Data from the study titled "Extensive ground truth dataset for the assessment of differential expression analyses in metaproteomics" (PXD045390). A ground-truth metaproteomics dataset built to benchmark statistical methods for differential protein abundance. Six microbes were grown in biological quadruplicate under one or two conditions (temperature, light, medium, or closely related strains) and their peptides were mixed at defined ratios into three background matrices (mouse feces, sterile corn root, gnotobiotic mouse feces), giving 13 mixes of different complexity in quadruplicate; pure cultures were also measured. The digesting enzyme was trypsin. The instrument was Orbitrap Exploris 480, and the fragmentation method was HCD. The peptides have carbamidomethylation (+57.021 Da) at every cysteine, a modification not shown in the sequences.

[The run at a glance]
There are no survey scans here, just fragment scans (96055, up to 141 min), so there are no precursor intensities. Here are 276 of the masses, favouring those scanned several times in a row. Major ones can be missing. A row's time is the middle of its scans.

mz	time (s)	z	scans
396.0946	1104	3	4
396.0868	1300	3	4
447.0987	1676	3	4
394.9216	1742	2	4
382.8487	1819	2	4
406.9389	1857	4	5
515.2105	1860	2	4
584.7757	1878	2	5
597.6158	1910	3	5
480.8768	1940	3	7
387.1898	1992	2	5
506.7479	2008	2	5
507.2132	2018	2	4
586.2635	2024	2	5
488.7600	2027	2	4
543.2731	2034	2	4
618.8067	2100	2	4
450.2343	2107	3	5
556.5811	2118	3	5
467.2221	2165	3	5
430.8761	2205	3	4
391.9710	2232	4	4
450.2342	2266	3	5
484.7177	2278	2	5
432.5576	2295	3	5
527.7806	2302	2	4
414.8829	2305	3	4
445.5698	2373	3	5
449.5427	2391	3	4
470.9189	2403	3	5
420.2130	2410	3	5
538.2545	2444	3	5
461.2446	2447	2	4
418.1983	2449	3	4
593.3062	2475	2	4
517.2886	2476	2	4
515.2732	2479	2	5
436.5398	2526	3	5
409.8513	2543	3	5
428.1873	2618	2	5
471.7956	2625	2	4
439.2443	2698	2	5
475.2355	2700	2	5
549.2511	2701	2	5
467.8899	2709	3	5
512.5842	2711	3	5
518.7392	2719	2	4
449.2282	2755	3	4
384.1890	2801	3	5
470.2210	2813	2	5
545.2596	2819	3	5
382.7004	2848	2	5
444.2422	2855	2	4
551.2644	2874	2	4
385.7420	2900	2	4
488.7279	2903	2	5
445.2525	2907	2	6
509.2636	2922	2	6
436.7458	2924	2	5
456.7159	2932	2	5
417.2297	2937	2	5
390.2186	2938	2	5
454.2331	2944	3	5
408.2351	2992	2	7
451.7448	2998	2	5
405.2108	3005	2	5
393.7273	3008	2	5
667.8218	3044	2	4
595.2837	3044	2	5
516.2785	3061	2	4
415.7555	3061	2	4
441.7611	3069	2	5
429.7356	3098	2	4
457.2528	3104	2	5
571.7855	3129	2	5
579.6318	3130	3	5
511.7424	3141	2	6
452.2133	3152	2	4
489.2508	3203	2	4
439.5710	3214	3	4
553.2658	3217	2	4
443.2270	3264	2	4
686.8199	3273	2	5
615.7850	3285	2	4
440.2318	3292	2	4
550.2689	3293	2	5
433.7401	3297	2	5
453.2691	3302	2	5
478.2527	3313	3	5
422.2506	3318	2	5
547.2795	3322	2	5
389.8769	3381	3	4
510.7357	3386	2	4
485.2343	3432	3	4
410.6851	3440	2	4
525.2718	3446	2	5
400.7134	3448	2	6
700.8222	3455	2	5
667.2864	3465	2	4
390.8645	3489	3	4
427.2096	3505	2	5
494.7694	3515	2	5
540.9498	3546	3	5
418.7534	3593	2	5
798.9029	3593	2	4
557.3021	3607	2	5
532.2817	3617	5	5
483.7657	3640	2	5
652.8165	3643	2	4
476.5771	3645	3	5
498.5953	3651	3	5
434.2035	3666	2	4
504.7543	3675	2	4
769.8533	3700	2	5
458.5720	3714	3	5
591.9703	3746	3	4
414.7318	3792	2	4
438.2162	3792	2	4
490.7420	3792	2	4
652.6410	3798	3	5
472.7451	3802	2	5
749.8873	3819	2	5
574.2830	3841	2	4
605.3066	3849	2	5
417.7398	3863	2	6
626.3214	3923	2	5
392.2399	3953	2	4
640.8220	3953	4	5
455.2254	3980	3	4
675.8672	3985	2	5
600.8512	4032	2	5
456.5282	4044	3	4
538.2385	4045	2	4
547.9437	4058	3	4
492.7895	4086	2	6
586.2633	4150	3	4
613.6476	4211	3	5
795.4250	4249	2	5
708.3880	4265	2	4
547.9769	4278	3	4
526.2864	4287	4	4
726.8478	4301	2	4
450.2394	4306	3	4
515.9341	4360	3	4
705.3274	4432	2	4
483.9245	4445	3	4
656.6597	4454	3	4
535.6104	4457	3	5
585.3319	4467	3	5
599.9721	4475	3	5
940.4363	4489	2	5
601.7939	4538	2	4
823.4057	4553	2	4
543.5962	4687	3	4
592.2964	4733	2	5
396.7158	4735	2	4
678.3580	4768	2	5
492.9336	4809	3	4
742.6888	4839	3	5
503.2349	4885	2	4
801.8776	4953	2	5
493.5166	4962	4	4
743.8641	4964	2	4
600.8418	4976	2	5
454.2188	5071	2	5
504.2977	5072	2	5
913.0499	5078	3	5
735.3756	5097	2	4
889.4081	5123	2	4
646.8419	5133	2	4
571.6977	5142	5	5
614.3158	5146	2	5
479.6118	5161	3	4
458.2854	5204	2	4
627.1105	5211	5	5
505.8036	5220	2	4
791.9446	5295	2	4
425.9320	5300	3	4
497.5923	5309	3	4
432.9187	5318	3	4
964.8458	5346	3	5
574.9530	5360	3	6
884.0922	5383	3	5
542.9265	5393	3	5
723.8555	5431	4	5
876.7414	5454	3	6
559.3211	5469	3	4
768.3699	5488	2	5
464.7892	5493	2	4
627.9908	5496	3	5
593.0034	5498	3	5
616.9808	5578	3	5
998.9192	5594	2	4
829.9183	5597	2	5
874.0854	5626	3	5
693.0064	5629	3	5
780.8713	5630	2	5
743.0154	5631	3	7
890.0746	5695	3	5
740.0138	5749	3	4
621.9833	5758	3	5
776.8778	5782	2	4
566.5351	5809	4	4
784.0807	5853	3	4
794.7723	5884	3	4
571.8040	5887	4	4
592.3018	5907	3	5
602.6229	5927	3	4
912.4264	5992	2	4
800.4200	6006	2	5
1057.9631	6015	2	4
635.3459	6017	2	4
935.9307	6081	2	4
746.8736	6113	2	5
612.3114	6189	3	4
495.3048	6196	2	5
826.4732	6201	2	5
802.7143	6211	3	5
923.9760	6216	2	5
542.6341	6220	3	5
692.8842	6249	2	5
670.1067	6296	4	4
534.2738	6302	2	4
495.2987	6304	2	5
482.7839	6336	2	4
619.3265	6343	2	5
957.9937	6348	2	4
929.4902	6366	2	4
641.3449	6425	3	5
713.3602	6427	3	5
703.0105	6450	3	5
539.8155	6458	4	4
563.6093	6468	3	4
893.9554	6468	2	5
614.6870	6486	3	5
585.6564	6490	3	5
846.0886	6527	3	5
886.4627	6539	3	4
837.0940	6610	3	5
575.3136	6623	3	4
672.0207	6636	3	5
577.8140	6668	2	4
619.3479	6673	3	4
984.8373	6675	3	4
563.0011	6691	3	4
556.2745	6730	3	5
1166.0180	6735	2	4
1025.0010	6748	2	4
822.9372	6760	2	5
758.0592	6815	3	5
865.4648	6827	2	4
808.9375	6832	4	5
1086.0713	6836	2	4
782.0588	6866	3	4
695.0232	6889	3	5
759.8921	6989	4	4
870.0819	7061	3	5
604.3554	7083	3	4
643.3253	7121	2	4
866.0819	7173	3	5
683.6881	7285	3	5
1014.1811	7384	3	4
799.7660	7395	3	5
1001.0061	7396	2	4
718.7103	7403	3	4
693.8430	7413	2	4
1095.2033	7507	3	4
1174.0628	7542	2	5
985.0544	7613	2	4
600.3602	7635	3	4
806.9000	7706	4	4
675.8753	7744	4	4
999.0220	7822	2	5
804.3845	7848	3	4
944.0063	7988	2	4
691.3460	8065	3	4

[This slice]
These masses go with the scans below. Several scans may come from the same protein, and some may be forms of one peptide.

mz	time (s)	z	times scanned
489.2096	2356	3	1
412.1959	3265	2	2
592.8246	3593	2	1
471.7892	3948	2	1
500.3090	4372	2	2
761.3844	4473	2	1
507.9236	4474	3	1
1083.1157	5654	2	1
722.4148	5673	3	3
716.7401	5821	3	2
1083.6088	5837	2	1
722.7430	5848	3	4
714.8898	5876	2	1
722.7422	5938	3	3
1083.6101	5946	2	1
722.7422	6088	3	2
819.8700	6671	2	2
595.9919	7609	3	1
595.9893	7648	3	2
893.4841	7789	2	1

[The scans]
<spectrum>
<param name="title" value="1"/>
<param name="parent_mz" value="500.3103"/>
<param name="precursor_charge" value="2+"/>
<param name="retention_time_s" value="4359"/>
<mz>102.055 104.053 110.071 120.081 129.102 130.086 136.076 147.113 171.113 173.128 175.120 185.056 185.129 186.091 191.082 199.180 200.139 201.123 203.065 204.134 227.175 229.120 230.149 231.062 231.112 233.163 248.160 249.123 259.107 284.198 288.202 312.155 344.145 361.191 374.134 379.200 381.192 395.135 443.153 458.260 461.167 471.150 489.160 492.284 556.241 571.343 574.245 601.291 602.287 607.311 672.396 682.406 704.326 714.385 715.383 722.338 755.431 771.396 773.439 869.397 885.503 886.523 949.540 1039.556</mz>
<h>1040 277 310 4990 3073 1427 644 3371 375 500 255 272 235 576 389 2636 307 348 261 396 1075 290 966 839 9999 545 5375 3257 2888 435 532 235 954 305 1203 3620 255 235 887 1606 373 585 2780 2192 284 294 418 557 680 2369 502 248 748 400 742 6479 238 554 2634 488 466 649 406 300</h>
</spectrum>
Sequence: ILTTLPVDK, 0.99
Protein: Solute-binding component of ABC transporter (RL2753, Q1MFN2, Rhizobium johnstonii)
Identified fragments: 147.113 -> y1 +K | 458.260 -> y4 +PVD | 571.343 -> y5 +L | 672.396 -> y6 +T | 773.439 -> y7 +T | 886.523 -> y8 +L | 227.175 -> b2 +IL | 129.102 -> y1-H2O | 130.086 -> y1-NH3 | 755.431 -> y7-H2O | 199.180 -> a2
Probably mixed in: EFDDLMTK, 2+, precursor 499.73. Ions: 248.160 -> y2 | 379.200 -> y3 | 492.284 -> y4 | 607.311 -> y5 | 722.338 -> y6

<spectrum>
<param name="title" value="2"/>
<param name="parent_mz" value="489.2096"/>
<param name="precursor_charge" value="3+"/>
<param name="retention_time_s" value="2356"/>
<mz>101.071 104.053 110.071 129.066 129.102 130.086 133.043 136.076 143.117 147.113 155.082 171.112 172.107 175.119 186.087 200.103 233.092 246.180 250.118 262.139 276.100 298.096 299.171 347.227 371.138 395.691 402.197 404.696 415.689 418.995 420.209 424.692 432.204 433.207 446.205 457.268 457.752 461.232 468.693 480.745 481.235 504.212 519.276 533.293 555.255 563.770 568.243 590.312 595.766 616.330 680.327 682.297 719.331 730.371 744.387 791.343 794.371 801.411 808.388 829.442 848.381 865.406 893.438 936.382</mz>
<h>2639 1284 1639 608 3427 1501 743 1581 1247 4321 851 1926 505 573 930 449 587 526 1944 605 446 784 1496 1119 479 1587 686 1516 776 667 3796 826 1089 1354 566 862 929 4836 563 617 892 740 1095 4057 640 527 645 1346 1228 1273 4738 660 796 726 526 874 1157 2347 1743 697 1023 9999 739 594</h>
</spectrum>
Sequence: QAMGAAGCCGHFAK, 0.90
Protein: TetR family transcriptional regulator (pRL110423, Q1M5W3, Rhizobium johnstonii)
Identified fragments: 147.113 -> y1 +K | 719.331 -> y6 | 936.382 -> y8 +GC | 468.693 -> y8^2 | 504.212 -> y9^2 +A | 568.243 -> y11^2 +GA | 200.103 -> b2 +QA | 129.102 -> y1-H2O | 130.086 -> y1-NH3 | 371.138 -> b4-NH3 | 101.071 -> a1 | 172.107 -> a2 | 104.053 -> imm M | 110.071 -> imm H | 133.043 -> imm C(cam)
Probably mixed in: LGQM[Oxidation]GETVK, 2+, precursor 489.75. Ions: 171.112 -> b2 | 246.180 -> y2 | 299.171 -> b3 | 347.227 -> y3 | 446.205 -> b4 | 533.293 -> y5 | 680.327 -> y6 | 808.388 -> y7 | 865.406 -> y8

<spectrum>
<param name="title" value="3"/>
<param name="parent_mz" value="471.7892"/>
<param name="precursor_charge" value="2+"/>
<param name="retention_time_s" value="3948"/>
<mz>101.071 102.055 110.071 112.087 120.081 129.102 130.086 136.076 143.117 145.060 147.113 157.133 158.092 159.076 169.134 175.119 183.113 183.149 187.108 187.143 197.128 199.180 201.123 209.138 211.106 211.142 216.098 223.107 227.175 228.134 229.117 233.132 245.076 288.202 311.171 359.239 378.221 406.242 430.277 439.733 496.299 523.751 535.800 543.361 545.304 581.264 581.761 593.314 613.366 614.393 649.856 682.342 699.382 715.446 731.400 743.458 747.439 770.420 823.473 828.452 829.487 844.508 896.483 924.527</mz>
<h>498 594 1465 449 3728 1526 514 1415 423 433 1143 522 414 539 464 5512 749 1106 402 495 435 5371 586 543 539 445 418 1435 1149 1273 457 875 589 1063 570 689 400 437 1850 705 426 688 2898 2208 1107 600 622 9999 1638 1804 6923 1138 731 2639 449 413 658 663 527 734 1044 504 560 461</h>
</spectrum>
Sequence: LNTAIAAIR, 0.99
Protein: Solute-binding component of ABC transporter (RL2753, Q1MFN2, Rhizobium johnstonii)
Identified fragments: 175.119 -> y1 +R | 288.202 -> y2 +I | 359.239 -> y3 +A | 430.277 -> y4 +A | 543.361 -> y5 +I | 614.393 -> y6 +A | 715.446 -> y7 +T | 829.487 -> y8 +N | 228.134 -> b2 +LN | 158.092 -> y1-NH3 | 406.242 -> y8-H2O^2 | 211.106 -> b2-NH3 | 311.171 -> b3-H2O | 112.087 -> imm R-NH3

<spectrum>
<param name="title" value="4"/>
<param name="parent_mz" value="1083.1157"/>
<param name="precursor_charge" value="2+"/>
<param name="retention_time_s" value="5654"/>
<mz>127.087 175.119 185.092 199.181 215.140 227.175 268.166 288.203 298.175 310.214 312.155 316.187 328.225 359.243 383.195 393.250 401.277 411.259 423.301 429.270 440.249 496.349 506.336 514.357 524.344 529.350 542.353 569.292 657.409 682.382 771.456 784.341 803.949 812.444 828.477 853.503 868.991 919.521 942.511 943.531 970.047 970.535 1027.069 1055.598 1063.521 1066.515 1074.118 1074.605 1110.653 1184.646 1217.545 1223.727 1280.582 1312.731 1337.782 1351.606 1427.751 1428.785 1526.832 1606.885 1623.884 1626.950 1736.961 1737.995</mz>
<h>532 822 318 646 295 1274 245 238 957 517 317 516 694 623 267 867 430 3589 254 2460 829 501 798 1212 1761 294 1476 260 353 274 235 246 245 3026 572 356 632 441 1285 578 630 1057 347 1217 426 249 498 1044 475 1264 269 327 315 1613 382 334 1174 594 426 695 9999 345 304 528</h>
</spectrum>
Compared with scan 1, the neutral mass is about 1165.61 Da heavier. Shared peaks include scan 1's b2. Moved by the same mass: that scan's y1 to 1312.731 (y13 here), y4 to 1623.884 (y16 here), y5 to 1736.961 (y17 here).
Sequence: ILTTLPVDKEINGNGAGIAIR, 0.99
Protein: Solute-binding component of ABC transporter (RL2753, Q1MFN2, Rhizobium johnstonii)
Identified fragments: 175.119 -> y1 +R | 288.203 -> y2 +I | 359.243 -> y3 +A | 529.350 -> y5 +GI | 657.409 -> y7 +GA | 771.456 -> y8 +N | 828.477 -> y9 +G | 942.511 -> y10 +N | 1055.598 -> y11 +I | 1184.646 -> y12 +E | 1312.731 -> y13 +K | 1427.751 -> y14 +D | 1526.832 -> y15 +V | 1623.884 -> y16 +P | 812.444 -> y16^2 | 1736.961 -> y17 +L | 868.991 -> y17^2 | 919.521 -> y18^2 +T | 970.047 -> y19^2 +T | 227.175 -> b2 +IL | 328.225 -> b3 +T | 429.270 -> b4 +T | 542.353 -> b5 +L | 853.503 -> b8 +PVD | 1110.653 -> b10 +KE | 1223.727 -> b11 +I | 1337.782 -> b12 +N | 1606.885 -> y16-NH3 | 310.214 -> b3-H2O | 411.259 -> b4-H2O | 524.344 -> b5-H2O | 199.181 -> a2 | 401.277 -> a4 | 514.357 -> a5 | 1074.118 -> prec-H2O^2 | 1074.605 -> prec-NH3^2 | 215.140 -> internal LT | 298.175 -> internal LTT-H2O | 312.155 -> internal PVD | 316.187 -> internal LTT | 440.249 -> internal PVDK | 569.292 -> internal PVDKE | 682.382 -> internal PVDKEI

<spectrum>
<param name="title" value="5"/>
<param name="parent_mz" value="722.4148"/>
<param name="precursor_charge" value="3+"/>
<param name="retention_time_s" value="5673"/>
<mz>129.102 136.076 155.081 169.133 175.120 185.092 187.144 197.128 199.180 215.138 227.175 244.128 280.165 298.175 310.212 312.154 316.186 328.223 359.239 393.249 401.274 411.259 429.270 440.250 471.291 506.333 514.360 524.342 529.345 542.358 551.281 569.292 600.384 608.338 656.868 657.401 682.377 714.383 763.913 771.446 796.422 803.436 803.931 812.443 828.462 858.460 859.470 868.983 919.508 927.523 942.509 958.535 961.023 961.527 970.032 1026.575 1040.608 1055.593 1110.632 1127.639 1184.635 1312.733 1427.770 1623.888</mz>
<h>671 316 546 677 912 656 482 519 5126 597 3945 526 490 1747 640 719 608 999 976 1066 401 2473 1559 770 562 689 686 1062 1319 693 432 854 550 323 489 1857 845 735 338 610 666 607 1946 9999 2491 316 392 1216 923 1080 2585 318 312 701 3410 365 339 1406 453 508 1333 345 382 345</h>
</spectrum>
Same neutral mass as scan 4, at another charge and at about the same time. Shared peaks include scan 4's y12, y13, y14, y16, y16^2, y17^2, y18^2 and y19^2.
Sequence: ILTTLPVDKEINGNGAGIAIR, 0.99
Protein: Solute-binding component of ABC transporter (RL2753, Q1MFN2, Rhizobium johnstonii)
Identified fragments: 175.120 -> y1 +R | 359.239 -> y3 +AI | 529.345 -> y5 +GI | 600.384 -> y6 +A | 657.401 -> y7 +G | 771.446 -> y8 +N | 828.462 -> y9 +G | 942.509 -> y10 +N | 1055.593 -> y11 +I | 1184.635 -> y12 +E | 1312.733 -> y13 +K | 656.868 -> y13^2 | 1427.770 -> y14 +D | 714.383 -> y14^2 | 763.913 -> y15^2 +V | 1623.888 -> y16 +P | 812.443 -> y16^2 | 868.983 -> y17^2 +L | 919.508 -> y18^2 +T | 970.032 -> y19^2 +T | 1026.575 -> y20^2 +L | 227.175 -> b2 +IL | 328.223 -> b3 +T | 429.270 -> b4 +T | 542.358 -> b5 +L | 1110.632 -> b10 | 803.436 -> y16-H2O^2 | 803.931 -> y16-NH3^2 | 961.023 -> y19-H2O^2 | 961.527 -> y19-NH3^2 | 310.212 -> b3-H2O | 411.259 -> b4-H2O | 524.342 -> b5-H2O | 199.180 -> a2 | 401.274 -> a4 | 514.360 -> a5 | 169.133 -> internal PV-CO | 187.144 -> internal LT-CO | 197.128 -> internal PV | 215.138 -> internal LT | 244.128 -> internal DK | 298.175 -> internal LTT-H2O | 312.154 -> internal PVD | 316.186 -> internal LTT | 440.250 -> internal PVDK | 569.292 -> internal PVDKE | 682.377 -> internal PVDKEI

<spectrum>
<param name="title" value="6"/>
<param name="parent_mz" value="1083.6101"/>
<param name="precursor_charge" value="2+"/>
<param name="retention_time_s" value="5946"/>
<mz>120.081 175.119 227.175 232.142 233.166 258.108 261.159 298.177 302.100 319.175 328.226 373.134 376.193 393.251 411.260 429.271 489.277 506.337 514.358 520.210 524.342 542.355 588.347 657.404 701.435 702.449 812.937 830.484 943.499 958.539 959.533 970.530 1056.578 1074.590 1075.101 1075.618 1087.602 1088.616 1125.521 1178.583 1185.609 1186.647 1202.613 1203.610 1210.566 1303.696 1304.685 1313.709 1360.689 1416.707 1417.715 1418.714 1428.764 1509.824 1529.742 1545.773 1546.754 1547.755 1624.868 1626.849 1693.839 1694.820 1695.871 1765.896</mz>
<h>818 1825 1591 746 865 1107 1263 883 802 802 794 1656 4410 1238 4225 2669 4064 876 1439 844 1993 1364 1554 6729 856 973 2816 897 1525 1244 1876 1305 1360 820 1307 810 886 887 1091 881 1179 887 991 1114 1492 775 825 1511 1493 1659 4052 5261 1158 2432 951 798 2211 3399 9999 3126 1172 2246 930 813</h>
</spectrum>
Against scan 5, the neutral mass is about 0.98 Da heavier. Recurring here: scan 5's b2, b3, b4, b5, y1 and y7. Moved by the same mass: that scan's y10 to 943.499, y11 to 1056.578, y12 to 1185.609, y13 to 1313.709, y14 to 1428.764.
Sequence: ILTTLPVDKEINGN[Deamidated]GAGIAIR, 0.95
Protein: Solute-binding component of ABC transporter (RL2753, Q1MFN2, Rhizobium johnstonii)
Identified fragments: 175.119 -> y1 +R | 657.404 -> y7 | 943.499 -> y10 +NGN[Deamidated] | 1056.578 -> y11 +I | 1185.609 -> y12 +E | 1313.709 -> y13 +K | 1428.764 -> y14 +D | 1624.868 -> y16 +PV | 812.937 -> y16^2 | 970.530 -> y19^2 +TTL | 227.175 -> b2 +IL | 328.226 -> b3 +T | 429.271 -> b4 +T | 542.355 -> b5 +L | 1509.824 -> b14 | 411.260 -> b4-H2O | 524.342 -> b5-H2O | 514.358 -> a5 | 1074.590 -> prec-H2O^2 | 1075.101 -> prec-NH3^2

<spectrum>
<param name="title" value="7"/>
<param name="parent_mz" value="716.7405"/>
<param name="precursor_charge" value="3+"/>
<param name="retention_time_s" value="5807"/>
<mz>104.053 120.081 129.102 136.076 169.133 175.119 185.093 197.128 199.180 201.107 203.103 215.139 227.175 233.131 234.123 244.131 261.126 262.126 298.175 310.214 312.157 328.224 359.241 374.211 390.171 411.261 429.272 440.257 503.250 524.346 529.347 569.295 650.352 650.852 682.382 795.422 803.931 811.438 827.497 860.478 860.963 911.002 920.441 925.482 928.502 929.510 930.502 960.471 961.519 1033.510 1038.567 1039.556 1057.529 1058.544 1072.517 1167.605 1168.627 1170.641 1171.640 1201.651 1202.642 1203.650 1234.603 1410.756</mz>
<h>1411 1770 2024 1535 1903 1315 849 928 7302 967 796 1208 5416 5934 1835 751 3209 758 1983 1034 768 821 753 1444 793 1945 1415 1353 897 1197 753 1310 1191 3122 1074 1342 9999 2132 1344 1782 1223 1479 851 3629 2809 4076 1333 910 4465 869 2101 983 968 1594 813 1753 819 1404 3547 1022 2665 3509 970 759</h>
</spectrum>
Against scan 4, the neutral mass is about 17.02 Da lighter. Shared peaks include scan 4's b2, b3, b4, y1, y3 and y5. Shifted by that mass, divided by the ion's charge: scan 4's y10 to 925.482, y11 to 1038.567, y12 to 1167.605, y14 to 1410.756, y16^2 to 803.931.
Sequence: ILTTLPVDKEINGN[Ammonia-loss]GAGIAIR, 0.65
Protein: Solute-binding component of ABC transporter (RL2753, Q1MFN2, Rhizobium johnstonii), if the peptide is right
Identified fragments: 175.119 -> y1 +R | 359.241 -> y3 +AI | 529.347 -> y5 +GI | 811.438 -> y9 | 925.482 -> y10 +N | 1038.567 -> y11 +I | 1167.605 -> y12 +E | 1410.756 -> y14 +DK | 803.931 -> y16^2 +PV | 860.478 -> y17^2 +L | 911.002 -> y18^2 +T | 961.519 -> y19^2 +T | 227.175 -> b2 +IL | 328.224 -> b3 +T | 429.272 -> b4 +T | 795.422 -> y16-NH3^2 | 310.214 -> b3-H2O | 411.261 -> b4-H2O | 524.346 -> b5-H2O | 199.180 -> a2 | 169.133 -> internal PV-CO | 185.093 -> internal TT-H2O | 197.128 -> internal PV | 203.103 -> internal TT | 215.139 -> internal LT | 244.131 -> internal DK | 312.157 -> internal PVD | 569.295 -> internal PVDKE | 682.382 -> internal PVDKEI

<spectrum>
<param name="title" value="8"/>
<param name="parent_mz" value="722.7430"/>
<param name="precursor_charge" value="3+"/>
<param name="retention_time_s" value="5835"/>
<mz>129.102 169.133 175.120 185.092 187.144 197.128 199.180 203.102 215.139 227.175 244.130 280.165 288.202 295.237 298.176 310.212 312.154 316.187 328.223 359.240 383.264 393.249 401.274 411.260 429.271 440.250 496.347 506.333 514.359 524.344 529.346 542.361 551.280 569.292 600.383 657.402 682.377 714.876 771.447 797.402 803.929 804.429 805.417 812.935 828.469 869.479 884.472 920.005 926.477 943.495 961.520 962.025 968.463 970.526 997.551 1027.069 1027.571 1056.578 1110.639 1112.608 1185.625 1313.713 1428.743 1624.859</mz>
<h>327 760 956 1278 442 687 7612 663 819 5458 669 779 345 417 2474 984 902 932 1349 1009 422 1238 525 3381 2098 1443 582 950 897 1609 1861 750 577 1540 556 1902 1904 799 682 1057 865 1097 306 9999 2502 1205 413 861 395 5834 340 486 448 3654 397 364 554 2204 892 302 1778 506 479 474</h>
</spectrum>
Same neutral mass as scan 6, in a different charge state, but 2 min earlier. A modification may sit on another residue here, which would move the fragments between the two sites. The peaks in common include that scan's y10, y11, y12, y13, y14, y16, y16^2 and y19^2.
Sequence: ILTTLPVDKEIN[Deamidated]GNGAGIAIR, 0.99
Protein: Solute-binding component of ABC transporter (RL2753, Q1MFN2, Rhizobium johnstonii)
Identified fragments: 175.120 -> y1 +R | 288.202 -> y2 +I | 359.240 -> y3 +A | 529.346 -> y5 +GI | 600.383 -> y6 +A | 657.402 -> y7 +G | 771.447 -> y8 +N | 828.469 -> y9 +G | 943.495 -> y10 +N[Deamidated] | 1056.578 -> y11 +I | 1185.625 -> y12 +E | 1313.713 -> y13 +K | 1428.743 -> y14 +D | 714.876 -> y14^2 | 1624.859 -> y16 +PV | 812.935 -> y16^2 | 869.479 -> y17^2 +L | 920.005 -> y18^2 +T | 970.526 -> y19^2 +T | 1027.069 -> y20^2 +L | 227.175 -> b2 +IL | 328.223 -> b3 +T | 429.271 -> b4 +T | 1110.639 -> b10 | 926.477 -> y10-NH3 | 803.929 -> y16-H2O^2 | 804.429 -> y16-NH3^2 | 961.520 -> y19-H2O^2 | 310.212 -> b3-H2O | 411.260 -> b4-H2O | 524.344 -> b5-H2O | 199.180 -> a2 | 401.274 -> a4 | 169.133 -> internal PV-CO | 185.092 -> internal TT-H2O | 187.144 -> internal LT-CO | 197.128 -> internal PV | 203.102 -> internal TT | 215.139 -> internal LT | 244.130 -> internal DK | 298.176 -> internal LTT-H2O | 312.154 -> internal PVD | 316.187 -> internal LTT | 440.250 -> internal PVDK | 569.292 -> internal PVDKE | 682.377 -> internal PVDKEI | 962.025 -> y19-H2O^2 isotope | 1027.571 -> y20^2 isotope

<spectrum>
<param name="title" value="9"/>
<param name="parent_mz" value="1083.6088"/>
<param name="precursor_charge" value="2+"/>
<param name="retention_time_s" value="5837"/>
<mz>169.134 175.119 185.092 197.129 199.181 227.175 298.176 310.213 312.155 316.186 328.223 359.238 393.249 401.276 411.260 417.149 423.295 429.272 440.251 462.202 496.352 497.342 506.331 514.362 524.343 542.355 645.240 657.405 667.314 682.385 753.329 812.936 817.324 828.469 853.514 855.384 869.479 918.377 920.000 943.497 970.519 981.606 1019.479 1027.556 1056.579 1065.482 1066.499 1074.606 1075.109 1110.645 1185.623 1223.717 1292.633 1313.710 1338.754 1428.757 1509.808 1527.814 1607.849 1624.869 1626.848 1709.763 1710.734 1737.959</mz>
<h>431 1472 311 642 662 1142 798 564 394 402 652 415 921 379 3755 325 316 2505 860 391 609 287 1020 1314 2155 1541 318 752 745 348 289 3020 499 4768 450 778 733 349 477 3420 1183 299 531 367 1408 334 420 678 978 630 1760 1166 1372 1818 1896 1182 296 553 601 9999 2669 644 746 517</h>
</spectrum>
Same precursor as scan 6, but 2 min earlier. A modification may sit on another residue here, which would move the fragments between the two sites. Shared peaks include scan 6's y10, y11, y12, y13, y14, y16, y16^2 and y19^2.
Sequence: ILTTLPVDKEIN[Deamidated]GNGAGIAIR, 0.99
Protein: Solute-binding component of ABC transporter (RL2753, Q1MFN2, Rhizobium johnstonii)
Identified fragments: 175.119 -> y1 +R | 359.238 -> y3 +AI | 657.405 -> y7 | 828.469 -> y9 +GN | 943.497 -> y10 +N[Deamidated] | 1056.579 -> y11 +I | 1185.623 -> y12 +E | 1313.710 -> y13 +K | 1428.757 -> y14 +D | 1527.814 -> y15 +V | 1624.869 -> y16 +P | 812.936 -> y16^2 | 1737.959 -> y17 +L | 869.479 -> y17^2 | 920.000 -> y18^2 +T | 970.519 -> y19^2 +T | 227.175 -> b2 +IL | 328.223 -> b3 +T | 429.272 -> b4 +T | 542.355 -> b5 +L | 981.606 -> b9 | 1110.645 -> b10 +E | 1223.717 -> b11 +I | 1338.754 -> b12 +N[Deamidated] | 1509.808 -> b14 +GN | 1607.849 -> y16-NH3 | 310.213 -> b3-H2O | 411.260 -> b4-H2O | 524.343 -> b5-H2O | 199.181 -> a2 | 401.276 -> a4 | 514.362 -> a5 | 1074.606 -> prec-H2O^2 | 1075.109 -> prec-NH3^2 | 169.134 -> internal PV-CO | 197.129 -> internal PV | 298.176 -> internal LTT-H2O | 312.155 -> internal PVD | 316.186 -> internal LTT | 440.251 -> internal PVDK

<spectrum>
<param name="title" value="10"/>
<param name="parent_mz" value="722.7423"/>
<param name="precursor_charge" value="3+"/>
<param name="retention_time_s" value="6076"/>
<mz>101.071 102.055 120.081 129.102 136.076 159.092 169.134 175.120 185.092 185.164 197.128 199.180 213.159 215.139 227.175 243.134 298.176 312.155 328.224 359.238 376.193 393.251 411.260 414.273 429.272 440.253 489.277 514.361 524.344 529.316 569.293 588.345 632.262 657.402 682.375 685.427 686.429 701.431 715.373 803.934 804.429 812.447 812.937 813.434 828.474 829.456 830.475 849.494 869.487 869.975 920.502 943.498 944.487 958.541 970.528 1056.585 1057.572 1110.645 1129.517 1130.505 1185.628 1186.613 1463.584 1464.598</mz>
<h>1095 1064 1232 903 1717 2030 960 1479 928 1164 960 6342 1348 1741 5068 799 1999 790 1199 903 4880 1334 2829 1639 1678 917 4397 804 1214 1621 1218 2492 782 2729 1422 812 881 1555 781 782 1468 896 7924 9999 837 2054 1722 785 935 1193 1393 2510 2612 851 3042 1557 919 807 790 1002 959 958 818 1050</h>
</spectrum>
The same neutral mass as scan 6, in a different charge state, but 2 min later. Recurring here: that scan's b4, y1, y7, y10, y11, y12, y16^2 and y19^2.
Sequence: ILTTLPVDKEINGN[Deamidated]GAGIAIR, 0.75; else ILTTLPVDKEIN[Deamidated]GNGAGIAIR, 0.20
The fragments leave the site open.
Protein: Solute-binding component of ABC transporter (RL2753, Q1MFN2, Rhizobium johnstonii)
Identified fragments, assuming the first: 175.120 -> y1 +R | 359.238 -> y3 +AI | 657.402 -> y7 | 829.456 -> y9 +GN[Deamidated] | 943.498 -> y10 +N | 1056.585 -> y11 +I | 1185.628 -> y12 +E | 812.937 -> y16^2 | 869.487 -> y17^2 +L | 970.528 -> y19^2 +TT | 227.175 -> b2 +IL | 328.224 -> b3 +T | 429.272 -> b4 +T | 1110.645 -> b10 | 803.934 -> y16-H2O^2 | 804.429 -> y16-NH3^2 | 411.260 -> b4-H2O | 524.344 -> b5-H2O | 199.180 -> a2 | 312.155 -> internal PVD | 440.253 -> internal PVDK | 569.293 -> internal PVDKE | 682.375 -> internal PVDKEI | 102.055 -> imm E | 813.434 -> y16^2 isotope

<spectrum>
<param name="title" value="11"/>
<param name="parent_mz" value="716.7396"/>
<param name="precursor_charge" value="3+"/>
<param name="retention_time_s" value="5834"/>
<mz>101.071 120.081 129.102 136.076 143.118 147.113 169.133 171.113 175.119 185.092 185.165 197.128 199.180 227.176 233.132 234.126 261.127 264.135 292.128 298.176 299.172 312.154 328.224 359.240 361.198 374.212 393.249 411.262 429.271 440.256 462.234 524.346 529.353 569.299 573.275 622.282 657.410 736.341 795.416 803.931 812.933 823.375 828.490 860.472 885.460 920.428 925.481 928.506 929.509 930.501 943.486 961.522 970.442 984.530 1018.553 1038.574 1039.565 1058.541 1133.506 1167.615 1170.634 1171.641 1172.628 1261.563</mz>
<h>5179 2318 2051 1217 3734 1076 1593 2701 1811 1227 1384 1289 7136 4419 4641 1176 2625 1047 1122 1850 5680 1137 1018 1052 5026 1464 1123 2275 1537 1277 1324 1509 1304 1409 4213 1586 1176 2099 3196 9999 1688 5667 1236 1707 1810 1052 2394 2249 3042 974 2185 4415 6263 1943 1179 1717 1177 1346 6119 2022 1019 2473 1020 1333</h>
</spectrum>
Sequence: ILTTLPVDKEIN[Ammonia-loss]GNGAGIAIR, 0.35; else ILTTLPVDKEINGN[Ammonia-loss]GAGIAIR, 0.35
The fragments leave the site open.
Protein: Solute-binding component of ABC transporter (RL2753, Q1MFN2, Rhizobium johnstonii), if the peptide is right
Identified fragments, assuming the first: 175.119 -> y1 +R | 359.240 -> y3 +AI | 529.353 -> y5 +GI | 657.410 -> y7 +GA | 925.481 -> y10 +N[Ammonia-loss]GN | 1038.574 -> y11 +I | 1167.615 -> y12 +E | 803.931 -> y16^2 | 860.472 -> y17^2 +L | 961.522 -> y19^2 +TT | 227.176 -> b2 +IL | 328.224 -> b3 +T | 429.271 -> b4 +T | 795.416 -> y16-NH3^2 | 411.262 -> b4-H2O | 524.346 -> b5-H2O | 199.180 -> a2 | 299.172 -> internal GAGI | 312.154 -> internal PVD

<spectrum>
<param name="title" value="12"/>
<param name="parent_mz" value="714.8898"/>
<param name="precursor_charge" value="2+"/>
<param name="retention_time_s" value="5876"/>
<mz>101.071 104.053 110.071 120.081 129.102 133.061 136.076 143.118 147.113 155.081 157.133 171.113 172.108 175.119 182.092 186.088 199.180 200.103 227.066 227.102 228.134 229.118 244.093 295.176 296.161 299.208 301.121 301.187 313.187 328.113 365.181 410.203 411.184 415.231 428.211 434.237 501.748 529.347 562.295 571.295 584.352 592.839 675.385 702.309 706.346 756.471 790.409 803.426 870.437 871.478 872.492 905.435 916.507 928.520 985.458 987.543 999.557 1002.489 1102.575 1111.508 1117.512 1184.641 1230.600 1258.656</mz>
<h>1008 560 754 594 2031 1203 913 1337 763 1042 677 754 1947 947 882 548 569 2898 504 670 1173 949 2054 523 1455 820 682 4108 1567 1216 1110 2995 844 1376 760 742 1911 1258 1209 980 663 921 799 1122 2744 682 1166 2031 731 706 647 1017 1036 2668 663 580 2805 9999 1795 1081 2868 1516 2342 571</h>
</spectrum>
Sequence: GIGVDAIADAALTNK, 0.90
Protein: TetR family transcriptional regulator (pRL110423, Q1M5W3, Rhizobium johnstonii)
Identified fragments: 147.113 -> y1 +K | 803.426 -> y8 | 916.507 -> y9 +I | 987.543 -> y10 +A | 1102.575 -> y11 +D | 1258.656 -> y13 +GV | 171.113 -> b2 +GI | 228.134 -> b3 +G | 129.102 -> y1-H2O | 143.118 -> a2
Probably mixed in: QALDPDDIFNPGK, 2+, precursor 715.35. Ions: 200.103 -> b2 | 301.187 -> y3 | 313.187 -> b3 | 415.231 -> y4 | 428.211 -> b4 | 562.295 -> y5 | 675.385 -> y6 | 790.409 -> y7 | 905.435 -> y8 | 1002.489 -> y9 | 1117.512 -> y10 | 1230.600 -> y11

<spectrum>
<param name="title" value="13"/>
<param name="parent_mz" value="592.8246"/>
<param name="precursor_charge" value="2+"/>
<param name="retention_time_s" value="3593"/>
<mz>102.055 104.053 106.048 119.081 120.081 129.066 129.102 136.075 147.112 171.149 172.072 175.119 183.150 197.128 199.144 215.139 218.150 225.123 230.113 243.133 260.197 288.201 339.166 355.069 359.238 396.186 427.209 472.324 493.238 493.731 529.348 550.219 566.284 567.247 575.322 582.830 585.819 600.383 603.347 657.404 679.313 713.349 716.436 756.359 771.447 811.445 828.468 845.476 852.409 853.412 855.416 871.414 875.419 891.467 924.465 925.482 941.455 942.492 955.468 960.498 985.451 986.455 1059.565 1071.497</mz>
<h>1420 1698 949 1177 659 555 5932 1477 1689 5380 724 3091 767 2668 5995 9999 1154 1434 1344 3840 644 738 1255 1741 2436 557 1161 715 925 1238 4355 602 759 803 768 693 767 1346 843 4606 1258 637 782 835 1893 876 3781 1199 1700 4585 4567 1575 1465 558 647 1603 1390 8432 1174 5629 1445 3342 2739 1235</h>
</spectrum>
Relative to scan 4, this peptide measures about 980.58 Da lighter. The peaks in common include scan 4's y1, y2, y3, y5, y7, y8 and y9.
Sequence: EINGNGAGIAIR, 0.99
Protein: Solute-binding component of ABC transporter (RL2753, Q1MFN2, Rhizobium johnstonii)
Identified fragments: 175.119 -> y1 +R | 288.201 -> y2 +I | 359.238 -> y3 +A | 472.324 -> y4 +I | 529.348 -> y5 +G | 600.383 -> y6 +A | 657.404 -> y7 +G | 771.447 -> y8 +N | 828.468 -> y9 +G | 243.133 -> b2 +EI | 811.445 -> y9-NH3 | 925.482 -> y10-NH3 | 225.123 -> b2-H2O | 339.166 -> b3-H2O | 396.186 -> b4-H2O | 567.247 -> b6-H2O | 102.055 -> a1 | 215.139 -> a2

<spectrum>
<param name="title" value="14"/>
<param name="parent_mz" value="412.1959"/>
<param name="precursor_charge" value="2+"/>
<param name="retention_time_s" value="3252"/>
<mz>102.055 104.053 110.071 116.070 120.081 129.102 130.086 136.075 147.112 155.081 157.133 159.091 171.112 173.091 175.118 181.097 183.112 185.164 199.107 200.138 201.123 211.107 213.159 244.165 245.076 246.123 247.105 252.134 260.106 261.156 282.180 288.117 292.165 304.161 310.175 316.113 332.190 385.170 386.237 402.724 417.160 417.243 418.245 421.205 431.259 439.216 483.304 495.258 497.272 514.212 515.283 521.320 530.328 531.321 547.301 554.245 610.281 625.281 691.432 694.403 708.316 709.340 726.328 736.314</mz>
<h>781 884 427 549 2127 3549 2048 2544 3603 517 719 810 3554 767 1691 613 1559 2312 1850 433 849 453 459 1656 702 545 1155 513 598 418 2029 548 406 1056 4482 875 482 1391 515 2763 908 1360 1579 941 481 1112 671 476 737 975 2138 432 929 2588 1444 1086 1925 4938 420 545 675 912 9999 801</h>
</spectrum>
Sequence: PTADEYK, 0.99
Protein: Solute-binding component of ABC transporter (RL2753, Q1MFN2, Rhizobium johnstonii)
Identified fragments: 147.112 -> y1 +K | 310.175 -> y2 +Y | 439.216 -> y3 +E | 554.245 -> y4 +D | 625.281 -> y5 +A | 726.328 -> y6 +T | 199.107 -> b2 +PT | 385.170 -> b4 +AD | 514.212 -> b5 +E | 129.102 -> y1-H2O | 130.086 -> y1-NH3 | 292.165 -> y2-H2O | 421.205 -> y3-H2O | 708.316 -> y6-H2O | 181.097 -> b2-H2O | 252.134 -> b3-H2O | 171.112 -> a2 | 155.081 -> internal TA-H2O | 173.091 -> internal TA | 245.076 -> internal DE | 288.117 -> internal TAD | 316.113 -> internal ADE | 417.160 -> internal TADE | 102.055 -> imm E | 136.075 -> imm Y

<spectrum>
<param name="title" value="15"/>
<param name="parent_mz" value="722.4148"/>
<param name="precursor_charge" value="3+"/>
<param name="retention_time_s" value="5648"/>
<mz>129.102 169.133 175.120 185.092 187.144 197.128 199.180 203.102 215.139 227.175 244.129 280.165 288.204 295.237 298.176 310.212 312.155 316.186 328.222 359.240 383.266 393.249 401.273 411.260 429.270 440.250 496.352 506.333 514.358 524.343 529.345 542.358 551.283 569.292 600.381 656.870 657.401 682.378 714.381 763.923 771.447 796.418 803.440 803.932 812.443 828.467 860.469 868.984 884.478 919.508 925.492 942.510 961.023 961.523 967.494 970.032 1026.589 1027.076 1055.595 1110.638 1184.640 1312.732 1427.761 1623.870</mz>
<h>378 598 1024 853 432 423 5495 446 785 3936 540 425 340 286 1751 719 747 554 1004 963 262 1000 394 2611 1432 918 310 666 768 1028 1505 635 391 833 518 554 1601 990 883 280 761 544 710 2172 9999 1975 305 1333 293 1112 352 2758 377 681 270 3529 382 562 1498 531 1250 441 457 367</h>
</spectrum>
The same precursor as scan 5 and at about the same time. Recurring here: that scan's y14, y14^2, y15^2, y16, y16^2, y17^2, y18^2 and y19^2.
Sequence: ILTTLPVDKEINGNGAGIAIR, 0.99
Protein: Solute-binding component of ABC transporter (RL2753, Q1MFN2, Rhizobium johnstonii)
Identified fragments: 175.120 -> y1 +R | 288.204 -> y2 +I | 359.240 -> y3 +A | 529.345 -> y5 +GI | 600.381 -> y6 +A | 657.401 -> y7 +G | 771.447 -> y8 +N | 828.467 -> y9 +G | 942.510 -> y10 +N | 1055.595 -> y11 +I | 1184.640 -> y12 +E | 1312.732 -> y13 +K | 656.870 -> y13^2 | 1427.761 -> y14 +D | 714.381 -> y14^2 | 763.923 -> y15^2 +V | 1623.870 -> y16 +P | 812.443 -> y16^2 | 868.984 -> y17^2 +L | 919.508 -> y18^2 +T | 970.032 -> y19^2 +T | 227.175 -> b2 +IL | 328.222 -> b3 +T | 429.270 -> b4 +T | 542.358 -> b5 +L | 1110.638 -> b10 | 925.492 -> y10-NH3 | 803.440 -> y16-H2O^2 | 803.932 -> y16-NH3^2 | 860.469 -> y17-NH3^2 | 961.023 -> y19-H2O^2 | 961.523 -> y19-NH3^2 | 310.212 -> b3-H2O | 411.260 -> b4-H2O | 524.343 -> b5-H2O | 199.180 -> a2 | 401.273 -> a4 | 514.358 -> a5 | 169.133 -> internal PV-CO | 185.092 -> internal TT-H2O | 187.144 -> internal LT-CO | 197.128 -> internal PV | 203.102 -> internal TT | 215.139 -> internal LT | 244.129 -> internal DK | 298.176 -> internal LTT-H2O | 312.155 -> internal PVD | 316.186 -> internal LTT | 440.250 -> internal PVDK | 569.292 -> internal PVDKE | 682.378 -> internal PVDKEI

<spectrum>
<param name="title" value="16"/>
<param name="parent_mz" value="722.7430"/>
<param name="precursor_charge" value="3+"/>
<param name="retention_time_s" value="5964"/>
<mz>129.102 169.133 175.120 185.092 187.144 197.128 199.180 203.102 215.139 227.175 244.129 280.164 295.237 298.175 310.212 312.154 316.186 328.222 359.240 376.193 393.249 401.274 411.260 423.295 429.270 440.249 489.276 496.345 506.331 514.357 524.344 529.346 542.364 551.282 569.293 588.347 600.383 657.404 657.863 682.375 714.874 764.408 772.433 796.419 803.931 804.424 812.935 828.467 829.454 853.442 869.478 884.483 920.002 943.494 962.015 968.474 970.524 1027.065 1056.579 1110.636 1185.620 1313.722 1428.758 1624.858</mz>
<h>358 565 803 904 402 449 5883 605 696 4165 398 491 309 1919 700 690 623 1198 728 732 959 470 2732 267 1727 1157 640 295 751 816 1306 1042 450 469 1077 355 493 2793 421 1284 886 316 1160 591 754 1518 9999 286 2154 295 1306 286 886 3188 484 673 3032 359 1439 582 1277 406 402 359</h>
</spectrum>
Same precursor as scan 8, but 2 min later. A modification may sit on another residue here, which would move the fragments between the two sites. The peaks in common include scan 8's y14, y14^2, y16, y16^2, y17^2, y18^2, y19^2 and y20^2.
Sequence: ILTTLPVDKEINGN[Deamidated]GAGIAIR, 0.98
Protein: Solute-binding component of ABC transporter (RL2753, Q1MFN2, Rhizobium johnstonii)
Identified fragments: 175.120 -> y1 +R | 359.240 -> y3 +AI | 529.346 -> y5 +GI | 600.383 -> y6 +A | 657.404 -> y7 +G | 772.433 -> y8 +N[Deamidated] | 829.454 -> y9 +G | 943.494 -> y10 +N | 1056.579 -> y11 +I | 1185.620 -> y12 +E | 1313.722 -> y13 +K | 1428.758 -> y14 +D | 714.874 -> y14^2 | 764.408 -> y15^2 +V | 1624.858 -> y16 +P | 812.935 -> y16^2 | 869.478 -> y17^2 +L | 920.002 -> y18^2 +T | 970.524 -> y19^2 +T | 1027.065 -> y20^2 +L | 227.175 -> b2 +IL | 328.222 -> b3 +T | 429.270 -> b4 +T | 1110.636 -> b10 | 803.931 -> y16-H2O^2 | 804.424 -> y16-NH3^2 | 962.015 -> y19-NH3^2 | 310.212 -> b3-H2O | 411.260 -> b4-H2O | 524.344 -> b5-H2O | 199.180 -> a2 | 401.274 -> a4 | 169.133 -> internal PV-CO | 185.092 -> internal TT-H2O | 187.144 -> internal LT-CO | 197.128 -> internal PV | 203.102 -> internal TT | 215.139 -> internal LT | 244.129 -> internal DK | 298.175 -> internal LTT-H2O | 312.154 -> internal PVD | 316.186 -> internal LTT | 440.249 -> internal PVDK | 569.293 -> internal PVDKE | 682.375 -> internal PVDKEI

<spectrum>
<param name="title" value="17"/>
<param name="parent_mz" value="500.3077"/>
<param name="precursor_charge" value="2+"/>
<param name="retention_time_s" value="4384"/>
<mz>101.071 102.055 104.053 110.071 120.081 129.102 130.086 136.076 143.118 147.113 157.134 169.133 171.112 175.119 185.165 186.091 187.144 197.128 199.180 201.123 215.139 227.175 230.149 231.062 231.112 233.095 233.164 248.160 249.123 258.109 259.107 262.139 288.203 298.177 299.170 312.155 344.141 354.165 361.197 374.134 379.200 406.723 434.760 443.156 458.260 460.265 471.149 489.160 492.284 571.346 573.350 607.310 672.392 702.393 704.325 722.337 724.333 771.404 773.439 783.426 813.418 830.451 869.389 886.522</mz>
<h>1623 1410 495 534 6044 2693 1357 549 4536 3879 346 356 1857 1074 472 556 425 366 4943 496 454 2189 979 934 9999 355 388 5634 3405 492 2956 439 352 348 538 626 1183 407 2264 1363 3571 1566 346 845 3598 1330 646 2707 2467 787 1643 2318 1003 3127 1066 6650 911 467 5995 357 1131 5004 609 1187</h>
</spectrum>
Same precursor as scan 1 and at about the same time. Shared peaks include that scan's b2, y1, y4, y5, y6, y7 and y8.
Sequence: ILTTLPVDK, 0.99
Protein: Solute-binding component of ABC transporter (RL2753, Q1MFN2, Rhizobium johnstonii)
Identified fragments: 147.113 -> y1 +K | 262.139 -> y2 +D | 458.260 -> y4 +PV | 571.346 -> y5 +L | 672.392 -> y6 +T | 773.439 -> y7 +T | 886.522 -> y8 +L | 227.175 -> b2 +IL | 129.102 -> y1-H2O | 130.086 -> y1-NH3 | 434.760 -> y8-H2O^2 | 199.180 -> a2 | 312.155 -> internal PVD
Probably mixed in: EFDDLMTK, 2+, precursor 499.73. Ions: 248.160 -> y2 | 379.200 -> y3 | 492.284 -> y4 | 607.310 -> y5 | 722.337 -> y6

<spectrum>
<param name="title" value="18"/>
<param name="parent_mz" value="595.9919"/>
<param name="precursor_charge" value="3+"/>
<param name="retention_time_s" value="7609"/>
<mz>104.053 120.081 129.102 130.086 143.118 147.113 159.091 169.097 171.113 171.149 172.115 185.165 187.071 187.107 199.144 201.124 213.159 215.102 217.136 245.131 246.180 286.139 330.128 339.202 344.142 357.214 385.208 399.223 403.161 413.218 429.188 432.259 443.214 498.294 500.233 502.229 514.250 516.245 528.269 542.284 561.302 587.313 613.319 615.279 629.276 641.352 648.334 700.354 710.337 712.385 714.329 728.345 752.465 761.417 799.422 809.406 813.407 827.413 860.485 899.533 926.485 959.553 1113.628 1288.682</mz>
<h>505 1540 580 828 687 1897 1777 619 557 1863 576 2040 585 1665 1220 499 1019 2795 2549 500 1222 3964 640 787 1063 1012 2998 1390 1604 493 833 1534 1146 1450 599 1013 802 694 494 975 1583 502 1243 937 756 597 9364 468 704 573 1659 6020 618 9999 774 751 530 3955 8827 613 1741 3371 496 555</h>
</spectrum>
Sequence: VDAVIDDVVVLSEWVK, 0.99
Protein: Solute-binding component of ABC transporter (RL2753, Q1MFN2, Rhizobium johnstonii)
Identified fragments: 147.113 -> y1 +K | 246.180 -> y2 +V | 432.259 -> y3 +W | 561.302 -> y4 +E | 648.334 -> y5 +S | 761.417 -> y6 +L | 860.485 -> y7 +V | 959.553 -> y8 +V | 1288.682 -> y11 +DDV | 215.102 -> b2 +VD | 286.139 -> b3 +A | 385.208 -> b4 +V | 498.294 -> b5 +I | 613.319 -> b6 +D | 728.345 -> b7 +D | 827.413 -> b8 +V | 926.485 -> b9 +V | 129.102 -> y1-H2O | 130.086 -> y1-NH3 | 710.337 -> b7-H2O | 809.406 -> b8-H2O | 187.107 -> a2 | 357.214 -> a4 | 700.354 -> a7 | 799.422 -> a8 | 143.118 -> internal AV-CO | 171.113 -> internal AV | 171.149 -> internal VV-CO | 185.165 -> internal VI-CO | 187.071 -> internal DA | 199.144 -> internal VV | 201.124 -> internal LS | 213.159 -> internal VI | 330.128 -> internal DDV | 344.142 -> internal IDD | 399.223 -> internal DAVI | 403.161 -> internal SEW | 443.214 -> internal VIDD | 502.229 -> internal SEWV | 516.245 -> internal LSEW | 159.091 -> imm W

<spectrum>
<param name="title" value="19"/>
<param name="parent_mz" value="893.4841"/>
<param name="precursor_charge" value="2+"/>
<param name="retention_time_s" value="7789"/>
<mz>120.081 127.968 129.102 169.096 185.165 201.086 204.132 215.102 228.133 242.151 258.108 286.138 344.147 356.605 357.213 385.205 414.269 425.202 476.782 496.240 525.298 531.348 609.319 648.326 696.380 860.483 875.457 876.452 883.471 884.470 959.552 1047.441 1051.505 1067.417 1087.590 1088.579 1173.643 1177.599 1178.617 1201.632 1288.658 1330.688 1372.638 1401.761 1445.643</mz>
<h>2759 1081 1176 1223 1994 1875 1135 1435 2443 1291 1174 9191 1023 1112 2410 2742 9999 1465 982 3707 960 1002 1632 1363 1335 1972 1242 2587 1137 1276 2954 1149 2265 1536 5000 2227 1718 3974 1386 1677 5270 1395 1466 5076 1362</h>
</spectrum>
Same neutral mass as scan 18, at another charge, but 3 min later. Shared peaks include that scan's b2, b3, b4, y5, y7, y8 and y11.
Sequence: VDAVIDDVVVLSEWVK, 0.99
Protein: Solute-binding component of ABC transporter (RL2753, Q1MFN2, Rhizobium johnstonii)
Identified fragments: 648.326 -> y5 | 860.483 -> y7 +VL | 959.552 -> y8 +V | 1173.643 -> y10 +DV | 1288.658 -> y11 +D | 1401.761 -> y12 +I | 215.102 -> b2 +VD | 286.138 -> b3 +A | 385.205 -> b4 +V | 129.102 -> y1-H2O | 357.213 -> a4 | 884.470 -> prec-H2O^2

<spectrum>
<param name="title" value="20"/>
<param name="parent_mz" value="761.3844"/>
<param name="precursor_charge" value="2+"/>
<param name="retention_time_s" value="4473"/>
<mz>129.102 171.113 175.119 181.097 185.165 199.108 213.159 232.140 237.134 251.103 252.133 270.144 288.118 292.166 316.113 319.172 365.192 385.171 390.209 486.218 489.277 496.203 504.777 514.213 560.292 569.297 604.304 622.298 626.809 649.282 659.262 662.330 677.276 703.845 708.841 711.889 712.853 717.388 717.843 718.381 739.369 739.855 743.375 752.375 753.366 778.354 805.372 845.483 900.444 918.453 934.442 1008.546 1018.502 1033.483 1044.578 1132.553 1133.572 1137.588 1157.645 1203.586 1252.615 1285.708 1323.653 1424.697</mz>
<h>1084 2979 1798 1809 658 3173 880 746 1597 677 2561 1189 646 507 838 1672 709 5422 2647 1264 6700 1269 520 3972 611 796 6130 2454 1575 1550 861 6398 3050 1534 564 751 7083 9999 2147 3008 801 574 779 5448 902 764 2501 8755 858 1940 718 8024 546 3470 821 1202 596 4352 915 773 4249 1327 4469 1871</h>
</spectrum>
Against scan 14, this peptide measures about 698.38 Da heavier. Recurring here: that scan's b2, b4 and b5. Shifted by that mass: that scan's y1 to 845.483 (y8 here), y2 to 1008.546 (y9 here), y3 to 1137.588 (y10 here), y4 to 1252.615 (y11 here), y5 to 1323.653 (y12 here).
Sequence: PTADEYKLDVASGR, 0.99
Protein: Solute-binding component of ABC transporter (RL2753, Q1MFN2, Rhizobium johnstonii)
Identified fragments: 175.119 -> y1 +R | 232.140 -> y2 +G | 319.172 -> y3 +S | 390.209 -> y4 +A | 489.277 -> y5 +V | 604.304 -> y6 +D | 717.388 -> y7 +L | 845.483 -> y8 +K | 1008.546 -> y9 +Y | 504.777 -> y9^2 | 1137.588 -> y10 +E | 569.297 -> y10^2 | 1252.615 -> y11 +D | 626.809 -> y11^2 | 1323.653 -> y12 +A | 662.330 -> y12^2 | 1424.697 -> y13 +T | 712.853 -> y13^2 | 199.108 -> b2 +PT | 270.144 -> b3 +A | 385.171 -> b4 +D | 514.213 -> b5 +E | 677.276 -> b6 +Y | 805.372 -> b7 +K | 918.453 -> b8 +L | 1033.483 -> b9 +D | 1132.553 -> b10 +V | 1203.586 -> b11 +A | 560.292 -> y10-H2O^2 | 703.845 -> y13-H2O^2 | 181.097 -> b2-H2O | 252.133 -> b3-H2O | 496.203 -> b5-H2O | 659.262 -> b6-H2O | 900.444 -> b8-H2O | 171.113 -> a2 | 486.218 -> a5 | 649.282 -> a6 | 752.375 -> prec-H2O^2 | 288.118 -> internal TAD | 292.166 -> internal YK | 316.113 -> internal ADE

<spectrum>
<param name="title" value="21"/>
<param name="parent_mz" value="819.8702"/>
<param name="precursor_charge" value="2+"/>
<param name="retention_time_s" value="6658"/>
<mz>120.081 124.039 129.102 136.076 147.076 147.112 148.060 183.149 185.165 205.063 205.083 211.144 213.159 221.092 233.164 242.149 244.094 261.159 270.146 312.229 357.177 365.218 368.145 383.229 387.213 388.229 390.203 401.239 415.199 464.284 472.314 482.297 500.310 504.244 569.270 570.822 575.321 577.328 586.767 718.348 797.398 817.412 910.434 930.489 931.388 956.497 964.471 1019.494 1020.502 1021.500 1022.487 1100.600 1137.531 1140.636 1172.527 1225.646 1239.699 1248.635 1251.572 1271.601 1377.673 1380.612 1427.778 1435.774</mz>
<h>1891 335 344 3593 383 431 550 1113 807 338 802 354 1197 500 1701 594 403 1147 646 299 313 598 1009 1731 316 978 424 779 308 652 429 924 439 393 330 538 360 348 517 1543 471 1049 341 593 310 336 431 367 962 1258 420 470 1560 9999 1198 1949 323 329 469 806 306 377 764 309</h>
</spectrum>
Sequence: IQDKYFDFDVYGE, 0.99
Protein: Solute-binding component of ABC transporter (RL2753, Q1MFN2, Rhizobium johnstonii)
Identified fragments: 148.060 -> y1 +E | 205.083 -> y2 +G | 368.145 -> y3 +Y | 242.149 -> b2 +IQ | 357.177 -> b3 +D | 910.434 -> b7 | 1172.527 -> b9 +FD | 586.767 -> b9^2 | 1271.601 -> b10 +V | 120.081 -> imm F | 136.076 -> imm Y
Probably mixed in: FLENLGSWNPM[Oxidation]LAK, 2+, precursor 818.41. Ions: 147.112 -> y1 | 261.159 -> b2 | 390.203 -> b3 | 504.244 -> b4 | 575.321 -> y5 | 1019.494 -> y9

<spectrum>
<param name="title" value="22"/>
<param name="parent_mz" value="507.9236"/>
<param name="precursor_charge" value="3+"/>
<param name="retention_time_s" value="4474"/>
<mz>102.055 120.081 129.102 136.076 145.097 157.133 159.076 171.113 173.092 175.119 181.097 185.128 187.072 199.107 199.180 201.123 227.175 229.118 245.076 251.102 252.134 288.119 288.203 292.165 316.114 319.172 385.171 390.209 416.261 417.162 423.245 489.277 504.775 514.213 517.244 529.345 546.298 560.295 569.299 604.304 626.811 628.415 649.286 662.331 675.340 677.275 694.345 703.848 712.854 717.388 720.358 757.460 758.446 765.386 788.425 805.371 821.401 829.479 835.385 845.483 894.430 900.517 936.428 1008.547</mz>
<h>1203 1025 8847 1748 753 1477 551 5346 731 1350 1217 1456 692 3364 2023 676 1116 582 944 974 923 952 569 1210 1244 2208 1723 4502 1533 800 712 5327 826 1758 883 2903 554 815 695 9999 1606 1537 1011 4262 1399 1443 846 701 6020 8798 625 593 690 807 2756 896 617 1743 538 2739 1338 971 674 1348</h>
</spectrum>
The same neutral mass as scan 20, in a different charge state and at about the same time. The peaks in common include scan 20's y7, y8, y9, y9^2, y10^2, y11^2, y12^2 and y13^2.
Sequence: PTADEYKLDVASGR, 0.99
Protein: Solute-binding component of ABC transporter (RL2753, Q1MFN2, Rhizobium johnstonii)
Identified fragments: 175.119 -> y1 +R | 319.172 -> y3 +SG | 390.209 -> y4 +A | 489.277 -> y5 +V | 604.304 -> y6 +D | 717.388 -> y7 +L | 845.483 -> y8 +K | 423.245 -> y8^2 | 1008.547 -> y9 +Y | 504.775 -> y9^2 | 569.299 -> y10^2 +E | 626.811 -> y11^2 +D | 662.331 -> y12^2 +A | 712.854 -> y13^2 +T | 199.107 -> b2 +PT | 385.171 -> b4 +AD | 514.213 -> b5 +E | 677.275 -> b6 +Y | 805.371 -> b7 +K | 517.244 -> b9^2 +LD | 560.295 -> y10-H2O^2 | 703.848 -> y13-H2O^2 | 181.097 -> b2-H2O | 252.134 -> b3-H2O | 171.113 -> a2 | 649.286 -> a6 | 145.097 -> internal TA-CO | 159.076 -> internal AS | 173.092 -> internal TA | 187.072 -> internal AD | 201.123 -> internal LD-CO | 229.118 -> internal LD | 245.076 -> internal DE | 288.119 -> internal TAD | 292.165 -> internal YK | 316.114 -> internal ADE | 417.162 -> internal TADE | 102.055 -> imm E | 136.076 -> imm Y

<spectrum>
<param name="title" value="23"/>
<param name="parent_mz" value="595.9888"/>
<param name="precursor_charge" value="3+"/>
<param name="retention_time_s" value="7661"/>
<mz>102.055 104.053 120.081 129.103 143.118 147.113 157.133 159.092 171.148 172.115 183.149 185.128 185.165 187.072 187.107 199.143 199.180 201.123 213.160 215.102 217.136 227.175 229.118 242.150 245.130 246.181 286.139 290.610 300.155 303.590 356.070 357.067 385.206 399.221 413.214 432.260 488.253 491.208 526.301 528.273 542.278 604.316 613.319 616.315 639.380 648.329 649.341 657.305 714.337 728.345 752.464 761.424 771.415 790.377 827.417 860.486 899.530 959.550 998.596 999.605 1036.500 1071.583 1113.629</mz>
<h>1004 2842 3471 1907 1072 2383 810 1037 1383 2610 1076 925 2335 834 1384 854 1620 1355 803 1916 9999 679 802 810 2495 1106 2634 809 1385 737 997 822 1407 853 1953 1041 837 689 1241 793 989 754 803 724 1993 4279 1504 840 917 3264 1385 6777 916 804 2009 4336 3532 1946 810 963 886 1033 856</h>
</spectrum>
The same neutral mass as scan 19, in a different charge state, but 2 min earlier. The peaks in common include that scan's b2, b3, b4, y5, y7 and y8.
Sequence: VDAVIDDVVVLSEWVK, 0.90
Protein: Solute-binding component of ABC transporter (RL2753, Q1MFN2, Rhizobium johnstonii)
Identified fragments: 147.113 -> y1 +K | 246.181 -> y2 +V | 432.260 -> y3 +W | 648.329 -> y5 +SE | 761.424 -> y6 +L | 860.486 -> y7 +V | 959.550 -> y8 +V | 215.102 -> b2 +VD | 286.139 -> b3 +A | 385.206 -> b4 +V | 613.319 -> b6 +ID | 728.345 -> b7 +D | 827.417 -> b8 +V | 129.103 -> y1-H2O | 187.107 -> a2 | 399.221 -> internal DAVI | 102.055 -> imm E | 159.092 -> imm W

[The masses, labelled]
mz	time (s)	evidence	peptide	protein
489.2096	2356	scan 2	QAMGAAGCCGHFAK	TetR family transcriptional regulator (Q1M5W3)
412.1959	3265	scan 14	PTADEYK	Solute-binding component of ABC transporter (Q1MFN2)
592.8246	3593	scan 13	EINGNGAGIAIR	Solute-binding component of ABC transporter (Q1MFN2)
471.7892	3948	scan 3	LNTAIAAIR	Solute-binding component of ABC transporter (Q1MFN2)
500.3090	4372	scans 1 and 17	ILTTLPVDK	Solute-binding component of ABC transporter (Q1MFN2)
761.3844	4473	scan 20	PTADEYKLDVASGR	Solute-binding component of ABC transporter (Q1MFN2)
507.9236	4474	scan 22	PTADEYKLDVASGR	Solute-binding component of ABC transporter (Q1MFN2)
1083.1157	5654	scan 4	ILTTLPVDKEINGNGAGIAIR	Solute-binding component of ABC transporter (Q1MFN2)
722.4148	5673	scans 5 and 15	ILTTLPVDKEINGNGAGIAIR	Solute-binding component of ABC transporter (Q1MFN2)
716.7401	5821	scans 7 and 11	ILTTLPVDKEINGN[Ammonia-loss]GAGIAIR (uncertain)	Solute-binding component of ABC transporter (Q1MFN2), if the peptide is right
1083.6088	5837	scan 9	ILTTLPVDKEIN[Deamidated]GNGAGIAIR	Solute-binding component of ABC transporter (Q1MFN2)
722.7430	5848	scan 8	ILTTLPVDKEIN[Deamidated]GNGAGIAIR	Solute-binding component of ABC transporter (Q1MFN2)
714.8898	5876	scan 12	GIGVDAIADAALTNK	TetR family transcriptional regulator (Q1M5W3)
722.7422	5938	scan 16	ILTTLPVDKEINGN[Deamidated]GAGIAIR	Solute-binding component of ABC transporter (Q1MFN2)
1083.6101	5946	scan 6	ILTTLPVDKEINGN[Deamidated]GAGIAIR	Solute-binding component of ABC transporter (Q1MFN2)
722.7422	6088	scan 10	ILTTLPVDKEINGN[Deamidated]GAGIAIR (site uncertain)	Solute-binding component of ABC transporter (Q1MFN2)
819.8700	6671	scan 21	IQDKYFDFDVYGE	Solute-binding component of ABC transporter (Q1MFN2)
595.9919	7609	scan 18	VDAVIDDVVVLSEWVK	Solute-binding component of ABC transporter (Q1MFN2)
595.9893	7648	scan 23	VDAVIDDVVVLSEWVK	Solute-binding component of ABC transporter (Q1MFN2)
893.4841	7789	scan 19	VDAVIDDVVVLSEWVK	Solute-binding component of ABC transporter (Q1MFN2)

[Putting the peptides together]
- Scans 1, 3, 4, 5, 6, 8, 9, 10, 13, 14, 15, 16, 17, 18, 19, 20, 21, 22 and 23: 8 peptides of Solute-binding component of ABC transporter (RL2753, Q1MFN2, Rhizobium johnstonii). These scans cover residues 162-191, 200-220, 229-237 and 245-257 of its 257 residues. Scans 7 and 11 may belong here too.
- Scans 2 and 12: 2 peptides of TetR family transcriptional regulator (pRL110423, Q1M5W3, Rhizobium johnstonii). These scans cover residues 46-60 and 184-197 of its 207 residues.